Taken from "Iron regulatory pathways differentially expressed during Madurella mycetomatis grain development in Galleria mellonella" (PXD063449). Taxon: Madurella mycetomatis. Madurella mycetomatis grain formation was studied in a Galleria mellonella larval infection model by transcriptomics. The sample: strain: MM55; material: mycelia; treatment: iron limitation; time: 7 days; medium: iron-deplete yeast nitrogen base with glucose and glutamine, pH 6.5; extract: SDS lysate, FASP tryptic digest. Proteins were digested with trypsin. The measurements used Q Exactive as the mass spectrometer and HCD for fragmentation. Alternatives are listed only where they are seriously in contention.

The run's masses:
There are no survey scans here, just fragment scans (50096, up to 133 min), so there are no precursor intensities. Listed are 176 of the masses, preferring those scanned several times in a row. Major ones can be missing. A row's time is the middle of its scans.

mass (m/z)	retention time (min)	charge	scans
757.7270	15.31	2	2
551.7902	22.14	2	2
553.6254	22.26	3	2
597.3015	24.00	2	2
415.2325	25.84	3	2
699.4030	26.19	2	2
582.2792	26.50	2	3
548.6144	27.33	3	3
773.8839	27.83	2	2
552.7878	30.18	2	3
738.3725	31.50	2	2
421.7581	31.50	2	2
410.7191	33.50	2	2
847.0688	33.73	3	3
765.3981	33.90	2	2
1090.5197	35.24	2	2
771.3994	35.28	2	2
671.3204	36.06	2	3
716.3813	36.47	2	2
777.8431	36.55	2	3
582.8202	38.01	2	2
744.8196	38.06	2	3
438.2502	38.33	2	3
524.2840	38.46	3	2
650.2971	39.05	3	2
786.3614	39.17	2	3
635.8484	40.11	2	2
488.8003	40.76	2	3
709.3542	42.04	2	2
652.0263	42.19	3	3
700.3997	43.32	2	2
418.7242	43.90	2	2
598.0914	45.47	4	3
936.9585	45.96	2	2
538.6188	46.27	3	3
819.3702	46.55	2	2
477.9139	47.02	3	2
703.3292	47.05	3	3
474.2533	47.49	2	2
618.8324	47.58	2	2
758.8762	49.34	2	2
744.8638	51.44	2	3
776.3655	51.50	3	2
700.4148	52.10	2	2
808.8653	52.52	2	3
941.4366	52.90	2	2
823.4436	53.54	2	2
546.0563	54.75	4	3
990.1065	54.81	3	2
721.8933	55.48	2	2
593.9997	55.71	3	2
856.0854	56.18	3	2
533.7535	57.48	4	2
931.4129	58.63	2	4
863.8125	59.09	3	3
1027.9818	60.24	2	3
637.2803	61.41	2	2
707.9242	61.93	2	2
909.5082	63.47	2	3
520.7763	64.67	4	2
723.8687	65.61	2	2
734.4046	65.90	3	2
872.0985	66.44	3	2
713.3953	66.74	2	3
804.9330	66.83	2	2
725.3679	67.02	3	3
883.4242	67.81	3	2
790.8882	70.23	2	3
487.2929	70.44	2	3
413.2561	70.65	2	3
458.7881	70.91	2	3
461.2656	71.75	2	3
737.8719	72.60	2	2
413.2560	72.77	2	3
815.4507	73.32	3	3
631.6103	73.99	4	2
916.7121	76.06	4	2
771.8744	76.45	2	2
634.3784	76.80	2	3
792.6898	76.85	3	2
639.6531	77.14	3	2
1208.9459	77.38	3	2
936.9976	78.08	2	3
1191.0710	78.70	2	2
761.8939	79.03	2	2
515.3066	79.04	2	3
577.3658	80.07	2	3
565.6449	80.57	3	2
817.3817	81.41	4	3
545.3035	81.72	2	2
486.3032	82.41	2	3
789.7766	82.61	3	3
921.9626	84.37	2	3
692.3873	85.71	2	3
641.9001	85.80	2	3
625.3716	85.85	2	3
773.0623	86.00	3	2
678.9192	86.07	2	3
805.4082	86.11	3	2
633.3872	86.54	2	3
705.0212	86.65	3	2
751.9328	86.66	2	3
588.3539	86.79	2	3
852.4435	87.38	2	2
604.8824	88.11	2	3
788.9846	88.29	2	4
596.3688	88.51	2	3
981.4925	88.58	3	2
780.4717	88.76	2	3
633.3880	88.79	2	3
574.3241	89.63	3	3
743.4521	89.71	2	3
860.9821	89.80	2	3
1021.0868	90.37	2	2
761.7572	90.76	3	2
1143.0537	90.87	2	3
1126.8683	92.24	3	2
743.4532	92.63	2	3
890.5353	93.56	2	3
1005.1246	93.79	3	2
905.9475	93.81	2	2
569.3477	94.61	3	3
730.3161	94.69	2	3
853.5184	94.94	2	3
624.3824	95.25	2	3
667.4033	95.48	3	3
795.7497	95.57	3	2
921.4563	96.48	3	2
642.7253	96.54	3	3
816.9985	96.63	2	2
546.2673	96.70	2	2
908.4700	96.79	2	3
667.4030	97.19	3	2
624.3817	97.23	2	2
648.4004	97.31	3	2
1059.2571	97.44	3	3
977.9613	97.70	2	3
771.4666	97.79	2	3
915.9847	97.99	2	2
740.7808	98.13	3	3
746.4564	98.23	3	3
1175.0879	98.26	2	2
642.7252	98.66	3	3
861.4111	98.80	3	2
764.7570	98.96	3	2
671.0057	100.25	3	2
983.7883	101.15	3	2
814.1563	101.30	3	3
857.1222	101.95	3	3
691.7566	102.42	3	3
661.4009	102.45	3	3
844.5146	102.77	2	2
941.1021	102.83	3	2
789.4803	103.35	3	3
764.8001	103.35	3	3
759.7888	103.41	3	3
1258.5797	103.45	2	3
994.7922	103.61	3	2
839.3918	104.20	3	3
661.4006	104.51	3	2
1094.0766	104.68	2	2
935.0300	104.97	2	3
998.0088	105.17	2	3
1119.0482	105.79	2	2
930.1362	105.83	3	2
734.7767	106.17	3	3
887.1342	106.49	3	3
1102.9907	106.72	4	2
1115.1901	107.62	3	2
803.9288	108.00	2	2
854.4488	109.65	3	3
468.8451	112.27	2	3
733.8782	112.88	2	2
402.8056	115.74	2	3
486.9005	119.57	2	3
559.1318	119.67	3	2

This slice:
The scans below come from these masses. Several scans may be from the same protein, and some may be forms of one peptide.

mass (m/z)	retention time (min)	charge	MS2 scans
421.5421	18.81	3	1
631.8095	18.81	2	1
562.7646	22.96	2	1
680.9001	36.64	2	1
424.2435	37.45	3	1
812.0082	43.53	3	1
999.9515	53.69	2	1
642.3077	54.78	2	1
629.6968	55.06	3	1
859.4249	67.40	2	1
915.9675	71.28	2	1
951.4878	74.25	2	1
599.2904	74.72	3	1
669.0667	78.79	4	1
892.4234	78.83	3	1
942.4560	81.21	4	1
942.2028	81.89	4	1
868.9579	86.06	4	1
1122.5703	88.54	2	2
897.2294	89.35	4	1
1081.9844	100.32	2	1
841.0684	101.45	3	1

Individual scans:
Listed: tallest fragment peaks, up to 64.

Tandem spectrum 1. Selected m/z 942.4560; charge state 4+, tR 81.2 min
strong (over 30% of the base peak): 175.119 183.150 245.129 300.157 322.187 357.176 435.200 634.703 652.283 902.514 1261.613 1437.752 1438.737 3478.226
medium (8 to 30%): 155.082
Annotation: 175.12 y1; 435.20 y3; 902.51 y7; 1261.61 y10; 322.19 b3; 155.08 internal PG; 245.13 internal PF; 357.18 internal DLQ
Peptide: LAHSSSPDAVHAAQDTYPGPPFGSLDEDLQILMER via the M+2 peak (60%)

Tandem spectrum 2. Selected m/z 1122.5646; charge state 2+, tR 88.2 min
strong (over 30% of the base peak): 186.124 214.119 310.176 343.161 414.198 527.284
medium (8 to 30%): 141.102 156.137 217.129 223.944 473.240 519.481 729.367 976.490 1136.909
Annotation: 310.18 y2; 473.24 y3; 214.12 b2; 343.16 b3; 414.20 b4; 527.28 b5; 186.12 a2
Peptide: NVEALAQDGSIAVENLFYYK (90%)

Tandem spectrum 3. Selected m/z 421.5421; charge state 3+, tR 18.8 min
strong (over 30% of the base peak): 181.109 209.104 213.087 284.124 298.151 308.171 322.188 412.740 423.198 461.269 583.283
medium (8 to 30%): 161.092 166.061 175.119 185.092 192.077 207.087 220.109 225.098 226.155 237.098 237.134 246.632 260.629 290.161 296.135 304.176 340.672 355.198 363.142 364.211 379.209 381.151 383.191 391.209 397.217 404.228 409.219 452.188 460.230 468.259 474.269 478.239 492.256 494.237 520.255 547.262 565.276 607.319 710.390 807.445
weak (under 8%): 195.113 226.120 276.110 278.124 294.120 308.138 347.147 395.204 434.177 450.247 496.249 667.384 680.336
Annotation: 161.09 y2; 298.15 y3; 397.22 y4; 468.26 y5; 322.19 b3; 409.22 b4; 496.25 b5; 583.28 b6; 680.34 b7; 340.67 b7(2+); 379.21 y4-H2O; 304.18 b3-H2O; 391.21 b4-H2O; 478.24 b5-H2O; 565.28 b6-H2O; 278.12 internal AHS-H2O; 284.12 internal PDA; 296.14 internal AHS; 308.17 internal AVH; 383.19 internal PDAV; 423.20 internal DAVH; 520.26 internal PDAVH
Peptide: LAHSSSPDAVHAA (99%)

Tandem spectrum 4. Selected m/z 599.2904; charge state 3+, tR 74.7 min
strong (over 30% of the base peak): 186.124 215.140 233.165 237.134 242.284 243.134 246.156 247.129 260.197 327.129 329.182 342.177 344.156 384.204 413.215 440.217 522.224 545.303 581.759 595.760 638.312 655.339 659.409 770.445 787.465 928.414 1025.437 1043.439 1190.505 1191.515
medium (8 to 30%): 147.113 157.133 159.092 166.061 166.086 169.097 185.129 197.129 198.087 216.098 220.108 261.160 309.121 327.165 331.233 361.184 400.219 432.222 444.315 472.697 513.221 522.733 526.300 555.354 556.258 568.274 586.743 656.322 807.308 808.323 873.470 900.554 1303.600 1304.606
Annotation: 247.13 y2; 237.13 b2; 384.20 b3; 928.41 b8; 1043.44 b9; 522.22 b9(2+); 1190.51 b10; 595.76 b10(2+); 1303.60 b11; 1025.44 b9-H2O; 513.22 b9-H2O(2+); 1191.52 b10 iso1; 1304.61 b11 iso1
Peptide: VHFKGEDDDFLVFLD (99%)

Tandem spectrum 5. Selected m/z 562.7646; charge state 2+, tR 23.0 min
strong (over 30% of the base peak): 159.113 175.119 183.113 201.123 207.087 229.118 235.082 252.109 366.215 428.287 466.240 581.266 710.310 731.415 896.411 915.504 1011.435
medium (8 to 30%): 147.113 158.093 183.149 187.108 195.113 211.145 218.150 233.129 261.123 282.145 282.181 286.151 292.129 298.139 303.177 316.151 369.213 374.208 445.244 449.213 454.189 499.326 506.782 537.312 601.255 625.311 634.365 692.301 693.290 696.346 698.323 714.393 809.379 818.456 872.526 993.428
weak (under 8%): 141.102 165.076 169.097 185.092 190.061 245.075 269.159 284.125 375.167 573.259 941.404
Annotation: 175.12 y1; 303.18 y2; 466.24 y3; 581.27 y4; 710.31 y5; 809.38 y6; 896.41 y7; 1011.44 y8; 229.12 b2; 316.15 b3; 158.09 y1-NH3; 286.15 y2-NH3; 449.21 y3-NH3; 692.30 y5-H2O; 693.29 y5-NH3; 993.43 y8-H2O; 298.14 b3-H2O; 201.12 a2; 159.11 internal SV-CO; 169.10 internal SV-H2O; 187.11 internal SV; 245.08 internal ED; 292.13 internal YQ
Peptide: LDSVEDYQR (99%)

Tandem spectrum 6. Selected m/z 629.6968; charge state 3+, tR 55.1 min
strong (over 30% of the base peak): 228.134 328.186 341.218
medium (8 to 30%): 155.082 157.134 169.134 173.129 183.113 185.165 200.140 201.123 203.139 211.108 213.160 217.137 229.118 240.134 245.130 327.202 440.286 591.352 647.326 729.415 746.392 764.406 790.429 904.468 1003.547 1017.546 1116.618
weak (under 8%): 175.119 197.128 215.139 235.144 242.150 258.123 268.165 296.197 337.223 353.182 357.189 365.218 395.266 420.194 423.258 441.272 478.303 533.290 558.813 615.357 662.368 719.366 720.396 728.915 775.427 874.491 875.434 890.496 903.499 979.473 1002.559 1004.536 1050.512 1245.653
Annotation: 203.14 y2; 729.42 y7; 228.13 b2; 341.22 b3; 440.29 b4; 615.36 b12(2+); 728.92 b14(2+); 211.11 b2-NH3; 423.26 b4-NH3; 200.14 a2; 242.15 internal GAL; 327.20 internal NIV
Peptide: LNIVIEKPGHGALNVEAL (85%)

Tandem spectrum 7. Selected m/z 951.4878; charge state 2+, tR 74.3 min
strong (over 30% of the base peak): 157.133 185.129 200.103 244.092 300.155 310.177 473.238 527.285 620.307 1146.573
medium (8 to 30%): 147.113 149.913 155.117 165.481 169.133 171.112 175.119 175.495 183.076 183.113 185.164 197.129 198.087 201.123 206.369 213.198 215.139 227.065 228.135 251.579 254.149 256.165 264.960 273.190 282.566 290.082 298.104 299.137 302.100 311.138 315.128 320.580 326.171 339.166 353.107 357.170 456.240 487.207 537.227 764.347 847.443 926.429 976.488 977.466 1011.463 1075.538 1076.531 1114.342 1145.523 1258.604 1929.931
Against scan 2, the neutral mass is about 342.15 Da lighter. Shared peaks include that scan's y2 and y3. Shifted by that mass: scan 2's b5 to 185.13 (b2 here).
Annotation: 147.11 y1; 310.18 y2; 473.24 y3; 620.31 y4; 847.44 y6; 976.49 y7; 1075.54 y8; 1146.57 y9; 185.13 b2; 256.17 b3; 157.13 a2; 300.16 internal AVE; 315.13 internal AQD
Peptide: ALAQDGSIAVENLFYYK (99%)

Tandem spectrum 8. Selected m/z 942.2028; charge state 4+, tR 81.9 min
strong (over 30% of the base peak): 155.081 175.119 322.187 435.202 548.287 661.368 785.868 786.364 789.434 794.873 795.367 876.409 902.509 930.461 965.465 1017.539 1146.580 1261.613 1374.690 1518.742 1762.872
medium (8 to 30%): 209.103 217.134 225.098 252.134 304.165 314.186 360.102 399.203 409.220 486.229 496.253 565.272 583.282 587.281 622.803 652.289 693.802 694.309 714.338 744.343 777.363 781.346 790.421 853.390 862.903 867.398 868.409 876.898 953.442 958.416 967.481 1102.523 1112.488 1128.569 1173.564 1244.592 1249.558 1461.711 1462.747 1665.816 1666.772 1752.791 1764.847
Annotation: 175.12 y1; 304.17 y2; 435.20 y3; 548.29 y4; 661.37 y5; 789.43 y6; 902.51 y7; 1017.54 y8; 1146.58 y9; 1261.61 y10; 1374.69 y11; 1461.71 y12; 1518.74 y13; 1665.82 y14; 1762.87 y15; 930.46 y16(2+); 322.19 b3; 409.22 b4; 496.25 b5; 583.28 b6; 795.37 b8; 965.47 b10; 1102.52 b11; 1173.56 b12; 587.28 b12(2+); 1244.59 b13; 622.80 b13(2+); 744.34 b15(2+); 794.87 b16(2+); 876.41 b17(2+); 953.44 b19(2+); 209.10 y3-H2O(2+); 1128.57 y9-H2O; 565.27 b6-H2O; 777.36 b8-H2O; 785.87 b16-H2O(2+); 786.36 b16-NH3(2+); 867.40 b17-H2O(2+); 155.08 internal PG; 225.10 internal HS; 252.13 internal PGP; 360.10 internal DED; 399.20 internal GPPF
Peptide: LAHSSSPDAVHAAQDTYPGPPFGSLDEDLQILMER via the M+1 peak (99%)

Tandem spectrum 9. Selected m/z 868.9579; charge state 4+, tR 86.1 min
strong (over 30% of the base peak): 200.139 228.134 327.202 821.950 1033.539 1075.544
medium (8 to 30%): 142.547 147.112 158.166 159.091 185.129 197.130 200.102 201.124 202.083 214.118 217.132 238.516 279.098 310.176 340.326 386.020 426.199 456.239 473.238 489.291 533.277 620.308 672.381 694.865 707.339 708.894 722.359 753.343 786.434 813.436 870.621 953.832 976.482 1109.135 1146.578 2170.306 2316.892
Relative to scan 7, the neutral mass is about 1570.84 Da heavier. The peaks in common include scan 7's y1, y2, y3, y4, y7, y8 and y9.
Annotation: 147.11 y1; 310.18 y2; 473.24 y3; 620.31 y4; 976.48 y7; 1075.54 y8; 1146.58 y9; 228.13 b2; 327.20 b3; 672.38 b13(2+); 786.43 b15(2+); 821.95 b16(2+); 813.44 b16-NH3(2+); 200.14 a2; 185.13 internal AL; 200.10 internal AQ; 201.12 internal SI; 214.12 internal NV
Peptide: NIVIEKPGHGALNVEALAQDGSIAVENLFYYK (90%)

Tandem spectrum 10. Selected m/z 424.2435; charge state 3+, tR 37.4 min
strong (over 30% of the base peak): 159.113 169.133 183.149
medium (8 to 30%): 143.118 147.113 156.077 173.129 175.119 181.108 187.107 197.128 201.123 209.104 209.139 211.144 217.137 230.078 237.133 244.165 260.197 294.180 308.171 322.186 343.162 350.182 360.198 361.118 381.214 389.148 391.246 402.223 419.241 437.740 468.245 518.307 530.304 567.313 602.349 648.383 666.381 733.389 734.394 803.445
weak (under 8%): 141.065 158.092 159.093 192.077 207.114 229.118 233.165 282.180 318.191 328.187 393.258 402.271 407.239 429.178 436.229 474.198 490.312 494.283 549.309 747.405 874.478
Annotation: 147.11 y1; 294.18 y2; 381.21 y3; 468.25 y4; 567.31 y5; 666.38 y6; 803.45 y7; 402.22 y7(2+); 874.48 y8; 437.74 y8(2+); 494.28 y9(2+); 187.11 b2; 159.11 a2; 282.18 internal PLA; 308.17 internal AHV; 322.19 internal LAH; 407.24 internal AHVV; 419.24 internal PLAH; 518.31 internal PLAHV
Peptide: SVPLAHVVSSFK (99%)

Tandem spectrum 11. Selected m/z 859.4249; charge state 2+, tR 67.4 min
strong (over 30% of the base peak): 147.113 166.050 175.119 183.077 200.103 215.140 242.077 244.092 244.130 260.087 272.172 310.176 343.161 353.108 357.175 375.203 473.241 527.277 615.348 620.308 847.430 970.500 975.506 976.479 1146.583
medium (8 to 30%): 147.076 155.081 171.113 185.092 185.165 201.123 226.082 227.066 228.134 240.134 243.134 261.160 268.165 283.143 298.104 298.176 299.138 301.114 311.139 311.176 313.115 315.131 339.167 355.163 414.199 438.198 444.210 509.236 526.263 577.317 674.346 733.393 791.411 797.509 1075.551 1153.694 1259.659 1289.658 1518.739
Compared with scan 7, this peptide measures about 184.13 Da lighter. Recurring here: that scan's y1, y2, y3, y4, y6, y7, y8 and y9.
Annotation: 147.11 y1; 310.18 y2; 473.24 y3; 620.31 y4; 733.39 y5; 847.43 y6; 976.48 y7; 1075.55 y8; 1146.58 y9; 1259.66 y10; 1518.74 y13; 200.10 b2; 315.13 b3; 183.08 b2-NH3; 298.10 b3-NH3; 242.08 internal DGS-H2O; 260.09 internal DGS; 301.11 internal QDG; 339.17 internal ENL-H2O; 343.16 internal VEN; 357.18 internal ENL; 375.20 internal NLF; 414.20 internal AVEN
Peptide: AQDGSIAVENLFYYK (99%)

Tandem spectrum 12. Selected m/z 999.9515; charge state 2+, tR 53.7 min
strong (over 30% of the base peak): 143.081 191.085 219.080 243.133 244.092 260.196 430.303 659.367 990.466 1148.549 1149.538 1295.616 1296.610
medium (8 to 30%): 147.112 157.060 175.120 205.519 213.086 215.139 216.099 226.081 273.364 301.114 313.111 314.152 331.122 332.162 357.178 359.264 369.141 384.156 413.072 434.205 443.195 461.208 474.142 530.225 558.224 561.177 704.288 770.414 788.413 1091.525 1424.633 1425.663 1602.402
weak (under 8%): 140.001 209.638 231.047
Annotation: 147.11 y1; 260.20 y2; 359.26 y3; 430.30 y4; 659.37 y6; 788.41 y7; 990.47 y9; 1091.53 y10; 1148.55 y11; 1295.62 y12; 1424.63 y13; 219.08 b2; 332.16 b3; 461.21 b4; 704.29 b6; 770.41 y7-H2O; 314.15 b3-H2O; 443.20 b4-H2O; 558.22 b5-NH3; 191.09 a2; 215.14 internal LE-CO; 216.10 internal EN-CO; 226.08 internal EN-H2O; 243.13 internal LE; 244.09 internal EN; 301.11 internal NDA; 357.18 internal LEN; 474.14 internal DEND; 1296.61 y12 iso1
Peptide: SMLENEFGTSDENDAVLK (99%)

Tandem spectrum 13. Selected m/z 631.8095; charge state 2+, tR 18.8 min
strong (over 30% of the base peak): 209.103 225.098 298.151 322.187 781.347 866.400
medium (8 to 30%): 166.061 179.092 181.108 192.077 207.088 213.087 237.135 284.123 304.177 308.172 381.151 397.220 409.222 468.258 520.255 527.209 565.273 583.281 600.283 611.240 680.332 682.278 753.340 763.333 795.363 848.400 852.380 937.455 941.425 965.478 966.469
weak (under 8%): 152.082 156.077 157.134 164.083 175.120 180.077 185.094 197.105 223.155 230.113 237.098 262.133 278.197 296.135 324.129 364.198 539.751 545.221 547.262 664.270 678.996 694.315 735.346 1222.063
The same neutral mass as scan 3, at another charge and at about the same time. Recurring here: scan 3's b3, b4, b6, b7, y3, y4 and y5.
Annotation: 298.15 y3; 397.22 y4; 468.26 y5; 941.43 y10; 539.75 y11(2+); 322.19 b3; 409.22 b4; 583.28 b6; 680.33 b7; 795.36 b8; 866.40 b9; 965.48 b10; 304.18 b3-H2O; 565.27 b6-H2O; 848.40 b9-H2O; 157.13 a2; 284.12 internal PDA; 296.14 internal AHS; 308.17 internal AVH; 520.26 internal PDAVH
Peptide: LAHSSSPDAVHAA (99%)

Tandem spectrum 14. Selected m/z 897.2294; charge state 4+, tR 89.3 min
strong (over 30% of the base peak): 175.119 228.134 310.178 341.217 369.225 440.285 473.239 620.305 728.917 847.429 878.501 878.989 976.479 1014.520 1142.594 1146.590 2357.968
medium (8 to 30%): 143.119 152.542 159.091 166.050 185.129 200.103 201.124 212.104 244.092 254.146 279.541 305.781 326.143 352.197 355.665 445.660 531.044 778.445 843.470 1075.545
Compared with scan 9, this peptide measures about 113.09 Da heavier. The peaks in common include scan 9's y2, y3, y4, y7, y8 and y9. Moved by the same mass, divided by the ion's charge: scan 9's b2 to 341.22 (b3 here), b3 to 440.29 (b4 here), b13(2+) to 728.92 (b14(2+) here), b16(2+) to 878.50 (b17(2+) here).
Annotation: 310.18 y2; 473.24 y3; 620.31 y4; 847.43 y6; 976.48 y7; 1075.55 y8; 1146.59 y9; 228.13 b2; 341.22 b3; 440.29 b4; 728.92 b14(2+); 778.45 b15(2+); 878.50 b17(2+); 185.13 internal AL; 200.10 internal AQ; 201.12 internal SI; 244.09 internal QD
Peptide: LNIVIEKPGHGALNVEALAQDGSIAVENLFYYK (90%)

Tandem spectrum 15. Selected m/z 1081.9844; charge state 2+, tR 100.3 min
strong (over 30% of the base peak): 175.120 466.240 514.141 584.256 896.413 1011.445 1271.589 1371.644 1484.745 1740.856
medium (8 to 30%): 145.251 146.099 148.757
Annotation: 175.12 y1; 466.24 y3; 896.41 y7; 1011.45 y8; 1271.59 y10; 514.14 b5-H2O
Peptide: GEDDDFLVFLDSVEDYQR via the M+1 peak (90%)

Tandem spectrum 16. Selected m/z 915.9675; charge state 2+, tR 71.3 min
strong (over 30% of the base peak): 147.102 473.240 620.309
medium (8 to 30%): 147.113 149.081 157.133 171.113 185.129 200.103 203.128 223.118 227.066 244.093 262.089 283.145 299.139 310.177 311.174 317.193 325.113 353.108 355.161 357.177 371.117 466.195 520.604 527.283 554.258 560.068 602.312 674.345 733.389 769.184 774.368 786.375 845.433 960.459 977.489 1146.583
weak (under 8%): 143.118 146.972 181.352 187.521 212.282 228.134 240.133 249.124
Compared with scan 7, this peptide measures about 71.04 Da lighter. Recurring here: that scan's y1, y2, y3, y4 and y9. Moved by the same mass: that scan's b3 to 185.13 (b2 here).
Annotation: 147.11 y1; 310.18 y2; 473.24 y3; 620.31 y4; 733.39 y5; 1146.58 y9; 185.13 b2; 554.26 b6-H2O; 157.13 a2; 357.18 internal ENL
Peptide: LAQDGSIAVENLFYYK (90%)

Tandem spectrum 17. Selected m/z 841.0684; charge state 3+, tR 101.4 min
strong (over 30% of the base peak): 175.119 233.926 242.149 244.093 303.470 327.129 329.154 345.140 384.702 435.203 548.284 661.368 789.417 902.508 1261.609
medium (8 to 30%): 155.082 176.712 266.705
Annotation: 175.12 y1; 435.20 y3; 548.28 y4; 661.37 y5; 789.42 y6; 902.51 y7; 1261.61 y10; 244.09 b2; 345.14 b3; 327.13 b3-H2O; 155.08 internal PG; 242.15 internal LQ
Peptide: QDTYPGPPFGSLDEDLQILMER (90%)

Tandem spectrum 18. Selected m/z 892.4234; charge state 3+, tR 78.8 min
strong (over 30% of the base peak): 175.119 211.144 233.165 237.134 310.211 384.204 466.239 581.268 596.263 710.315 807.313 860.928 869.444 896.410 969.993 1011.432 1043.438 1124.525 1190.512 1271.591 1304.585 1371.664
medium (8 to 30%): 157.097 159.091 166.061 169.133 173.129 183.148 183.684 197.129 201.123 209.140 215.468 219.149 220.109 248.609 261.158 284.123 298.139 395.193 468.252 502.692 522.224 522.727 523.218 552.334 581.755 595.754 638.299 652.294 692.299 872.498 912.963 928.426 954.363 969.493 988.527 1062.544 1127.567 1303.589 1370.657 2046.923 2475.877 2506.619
Annotation: 175.12 y1; 466.24 y3; 581.27 y4; 710.32 y5; 896.41 y7; 1011.43 y8; 1124.53 y9; 1271.59 y10; 1370.66 y11; 237.13 b2; 384.20 b3; 928.43 b8; 1043.44 b9; 522.22 b9(2+); 1190.51 b10; 595.75 b10(2+); 1303.59 b11; 652.29 b11(2+); 692.30 y5-H2O; 209.14 a2; 233.17 internal FL-CO; 261.16 internal FL; 522.73 b9(2+) iso1; 1304.59 b11 iso1; 1371.66 y11 iso1
Peptide: VHFKGEDDDFLVFLDSVEDYQR via the M+2 peak (99%)

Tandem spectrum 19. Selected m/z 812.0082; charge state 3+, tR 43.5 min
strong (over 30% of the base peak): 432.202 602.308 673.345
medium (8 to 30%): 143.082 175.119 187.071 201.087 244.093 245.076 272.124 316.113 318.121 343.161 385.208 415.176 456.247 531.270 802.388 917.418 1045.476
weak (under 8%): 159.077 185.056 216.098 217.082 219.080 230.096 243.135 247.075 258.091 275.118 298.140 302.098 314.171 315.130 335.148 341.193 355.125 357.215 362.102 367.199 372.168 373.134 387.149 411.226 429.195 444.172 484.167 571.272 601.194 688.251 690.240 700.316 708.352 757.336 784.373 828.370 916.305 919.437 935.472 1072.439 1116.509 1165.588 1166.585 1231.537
Annotation: 175.12 y1; 335.15 y2; 432.20 y3; 531.27 y4; 602.31 y5; 673.35 y6; 802.39 y7; 917.42 y8; 1045.48 y10; 1116.51 y11; 1231.54 y12; 143.08 b2; 272.12 b3; 385.21 b4; 456.25 b5; 571.27 b6; 700.32 b7; 757.34 b8; 828.37 b9; 1072.44 b11; 318.12 y2-NH3; 415.18 y3-NH3; 784.37 y7-H2O; 367.20 b4-H2O; 357.22 a4; 159.08 internal AD-CO; 187.07 internal AD; 201.09 internal AE; 217.08 internal DE-CO; 219.08 internal DM-CO; 230.10 internal PC(cam)-CO; 243.14 internal EL; 244.09 internal DAG; 245.08 internal DE; 247.08 internal DM; 258.09 internal PC(cam); 302.10 internal DEG; 314.17 internal AEL; 315.13 internal DAGA; 316.11 internal ADE; 362.10 internal DMD; 373.13 internal ADEG; 387.15 internal EGAE; 429.20 internal ELAD
Peptide: AAELADEGAEDMDAGADEAAVPC(cam)R (99%)

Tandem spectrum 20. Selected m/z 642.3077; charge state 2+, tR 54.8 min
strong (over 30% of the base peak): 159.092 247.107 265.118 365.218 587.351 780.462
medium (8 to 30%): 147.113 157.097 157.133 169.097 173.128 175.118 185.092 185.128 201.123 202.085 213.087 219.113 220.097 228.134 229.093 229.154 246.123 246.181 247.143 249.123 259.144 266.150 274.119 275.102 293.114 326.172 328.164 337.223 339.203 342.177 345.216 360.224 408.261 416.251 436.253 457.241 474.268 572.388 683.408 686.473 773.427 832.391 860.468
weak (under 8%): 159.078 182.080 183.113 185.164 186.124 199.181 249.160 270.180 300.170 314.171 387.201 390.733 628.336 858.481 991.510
Annotation: 147.11 y1; 246.18 y2; 360.22 y3; 474.27 y4; 587.35 y5; 773.43 y6; 860.47 y7; 991.51 y8; 293.11 b2; 229.15 y2-NH3; 457.24 y4-NH3; 275.10 b2-H2O; 265.12 a2; 328.16 internal NNV; 342.18 internal LNN; 387.20 internal SWL; 159.09 immonium W
Peptide: EYMSWLNNVK (99%)
Probable co-eluting peptide: GVLSFPPAVAPTK/2 at m/z 642.37, with 157.10 b2; 270.18 b3; 345.22 y3; 416.25 y4; 683.41 y7; 780.46 y8

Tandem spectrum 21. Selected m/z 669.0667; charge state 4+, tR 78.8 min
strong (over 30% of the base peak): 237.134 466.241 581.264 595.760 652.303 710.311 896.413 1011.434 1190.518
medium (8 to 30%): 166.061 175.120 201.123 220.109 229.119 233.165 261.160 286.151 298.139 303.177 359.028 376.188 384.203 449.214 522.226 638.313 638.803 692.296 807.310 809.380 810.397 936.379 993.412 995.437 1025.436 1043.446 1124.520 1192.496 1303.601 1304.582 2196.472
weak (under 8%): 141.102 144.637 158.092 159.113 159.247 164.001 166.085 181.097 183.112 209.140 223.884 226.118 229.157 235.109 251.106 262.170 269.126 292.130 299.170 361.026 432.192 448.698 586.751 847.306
Against scan 4, the neutral mass is about 877.39 Da heavier. The peaks in common include scan 4's b2, b3, b9, b9(2+), b10, b10(2+) and b11. Shifted by that mass: scan 4's y2 to 1124.52 (y9 here).
Annotation: 175.12 y1; 303.18 y2; 466.24 y3; 581.26 y4; 710.31 y5; 809.38 y6; 896.41 y7; 1011.43 y8; 1124.52 y9; 237.13 b2; 384.20 b3; 1043.45 b9; 522.23 b9(2+); 1190.52 b10; 595.76 b10(2+); 1303.60 b11; 652.30 b11(2+); 158.09 y1-NH3; 286.15 y2-NH3; 449.21 y3-NH3; 692.30 y5-H2O; 1025.44 b9-H2O; 586.75 b10-H2O(2+); 209.14 a2; 201.12 internal LD-CO; 229.12 internal LD; 233.17 internal FL-CO; 261.16 internal FL; 292.13 internal YQ; 376.19 internal DFL
Peptide: VHFKGEDDDFLVFLDSVEDYQR (99%)

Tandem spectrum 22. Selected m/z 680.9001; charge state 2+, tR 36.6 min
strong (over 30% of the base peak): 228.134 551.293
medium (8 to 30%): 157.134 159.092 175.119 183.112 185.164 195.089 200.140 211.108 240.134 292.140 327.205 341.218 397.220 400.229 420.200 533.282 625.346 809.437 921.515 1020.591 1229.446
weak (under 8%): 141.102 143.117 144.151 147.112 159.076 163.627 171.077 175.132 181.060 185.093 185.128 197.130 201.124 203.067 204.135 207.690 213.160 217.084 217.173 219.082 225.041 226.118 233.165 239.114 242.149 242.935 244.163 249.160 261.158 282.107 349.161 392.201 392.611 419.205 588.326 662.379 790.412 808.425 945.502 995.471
Annotation: 397.22 y4; 551.29 y6; 808.43 y8; 921.52 y9; 1020.59 y10; 228.13 b2; 341.22 b3; 185.13 y2-H2O; 242.15 y3-H2O; 211.11 b2-NH3; 200.14 a2; 292.14 internal PGH; 327.21 internal NIV; 349.16 internal PGHG; 420.20 internal PGHGA
Peptide: LNIVIEKPGHGAL (99%)

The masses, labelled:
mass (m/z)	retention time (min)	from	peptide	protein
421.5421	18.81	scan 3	LAHSSSPDAVHAA	Mitochondrial acidic protein mam33 (A0A175VTP0)
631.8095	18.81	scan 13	LAHSSSPDAVHAA	Mitochondrial acidic protein mam33 (A0A175VTP0)
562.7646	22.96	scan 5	LDSVEDYQR	Restriction of telomere capping protein 3 (A0A175VUJ9)
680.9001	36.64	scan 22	LNIVIEKPGHGAL	Mitochondrial acidic protein mam33 (A0A175VTP0)
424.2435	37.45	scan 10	SVPLAHVVSSFK	Restriction of telomere capping protein 3 (A0A175VUJ9)
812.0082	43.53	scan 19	AAELADEGAEDMDAGADEAAVPC(cam)R	Mitochondrial acidic protein mam33 (A0A175VTP0)
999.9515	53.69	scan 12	SMLENEFGTSDENDAVLK	Restriction of telomere capping protein 3 (A0A175VUJ9)
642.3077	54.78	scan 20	EYMSWLNNVK	Mitochondrial acidic protein mam33 (A0A175VTP0)
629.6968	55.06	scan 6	LNIVIEKPGHGALNVEAL	Mitochondrial acidic protein mam33 (A0A175VTP0)
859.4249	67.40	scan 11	AQDGSIAVENLFYYK	Mitochondrial acidic protein mam33 (A0A175VTP0)
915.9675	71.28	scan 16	LAQDGSIAVENLFYYK	Mitochondrial acidic protein mam33 (A0A175VTP0)
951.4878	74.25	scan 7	ALAQDGSIAVENLFYYK	Mitochondrial acidic protein mam33 (A0A175VTP0)
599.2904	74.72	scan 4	VHFKGEDDDFLVFLD	Restriction of telomere capping protein 3 (A0A175VUJ9)
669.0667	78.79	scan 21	VHFKGEDDDFLVFLDSVEDYQR	Restriction of telomere capping protein 3 (A0A175VUJ9)
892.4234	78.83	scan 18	VHFKGEDDDFLVFLDSVEDYQR via the M+2 peak	Restriction of telomere capping protein 3 (A0A175VUJ9)
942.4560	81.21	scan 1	LAHSSSPDAVHAAQDTYPGPPFGSLDEDLQILMER via the M+2 peak (uncertain)	Mitochondrial acidic protein mam33 (A0A175VTP0), if the peptide is right
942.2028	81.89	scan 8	LAHSSSPDAVHAAQDTYPGPPFGSLDEDLQILMER via the M+1 peak	Mitochondrial acidic protein mam33 (A0A175VTP0)
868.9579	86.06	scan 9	NIVIEKPGHGALNVEALAQDGSIAVENLFYYK	Mitochondrial acidic protein mam33 (A0A175VTP0)
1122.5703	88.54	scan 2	NVEALAQDGSIAVENLFYYK	Mitochondrial acidic protein mam33 (A0A175VTP0)
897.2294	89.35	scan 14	LNIVIEKPGHGALNVEALAQDGSIAVENLFYYK	Mitochondrial acidic protein mam33 (A0A175VTP0)
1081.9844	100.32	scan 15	GEDDDFLVFLDSVEDYQR via the M+1 peak	Restriction of telomere capping protein 3 (A0A175VUJ9)
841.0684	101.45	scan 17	QDTYPGPPFGSLDEDLQILMER	Mitochondrial acidic protein mam33 (A0A175VTP0)

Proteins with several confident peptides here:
- Scans 2, 3, 6, 7, 8, 9, 11, 13, 14, 16, 17, 19, 20 and 22: 13 peptides of Mitochondrial acidic protein mam33 (MMYC01_208222, A0A175VTP0). These scans cover residues 168-224, 228-262 and 288-297 of its 302 residues. Scan 1 may belong here too.
- Scans 4, 5, 10, 12, 15, 18 and 21: 6 peptides of Restriction of telomere capping protein 3 (MMYC01_207427, A0A175VUJ9). These scans cover residues 11-32, 38-49 and 68-85 of its 97 residues.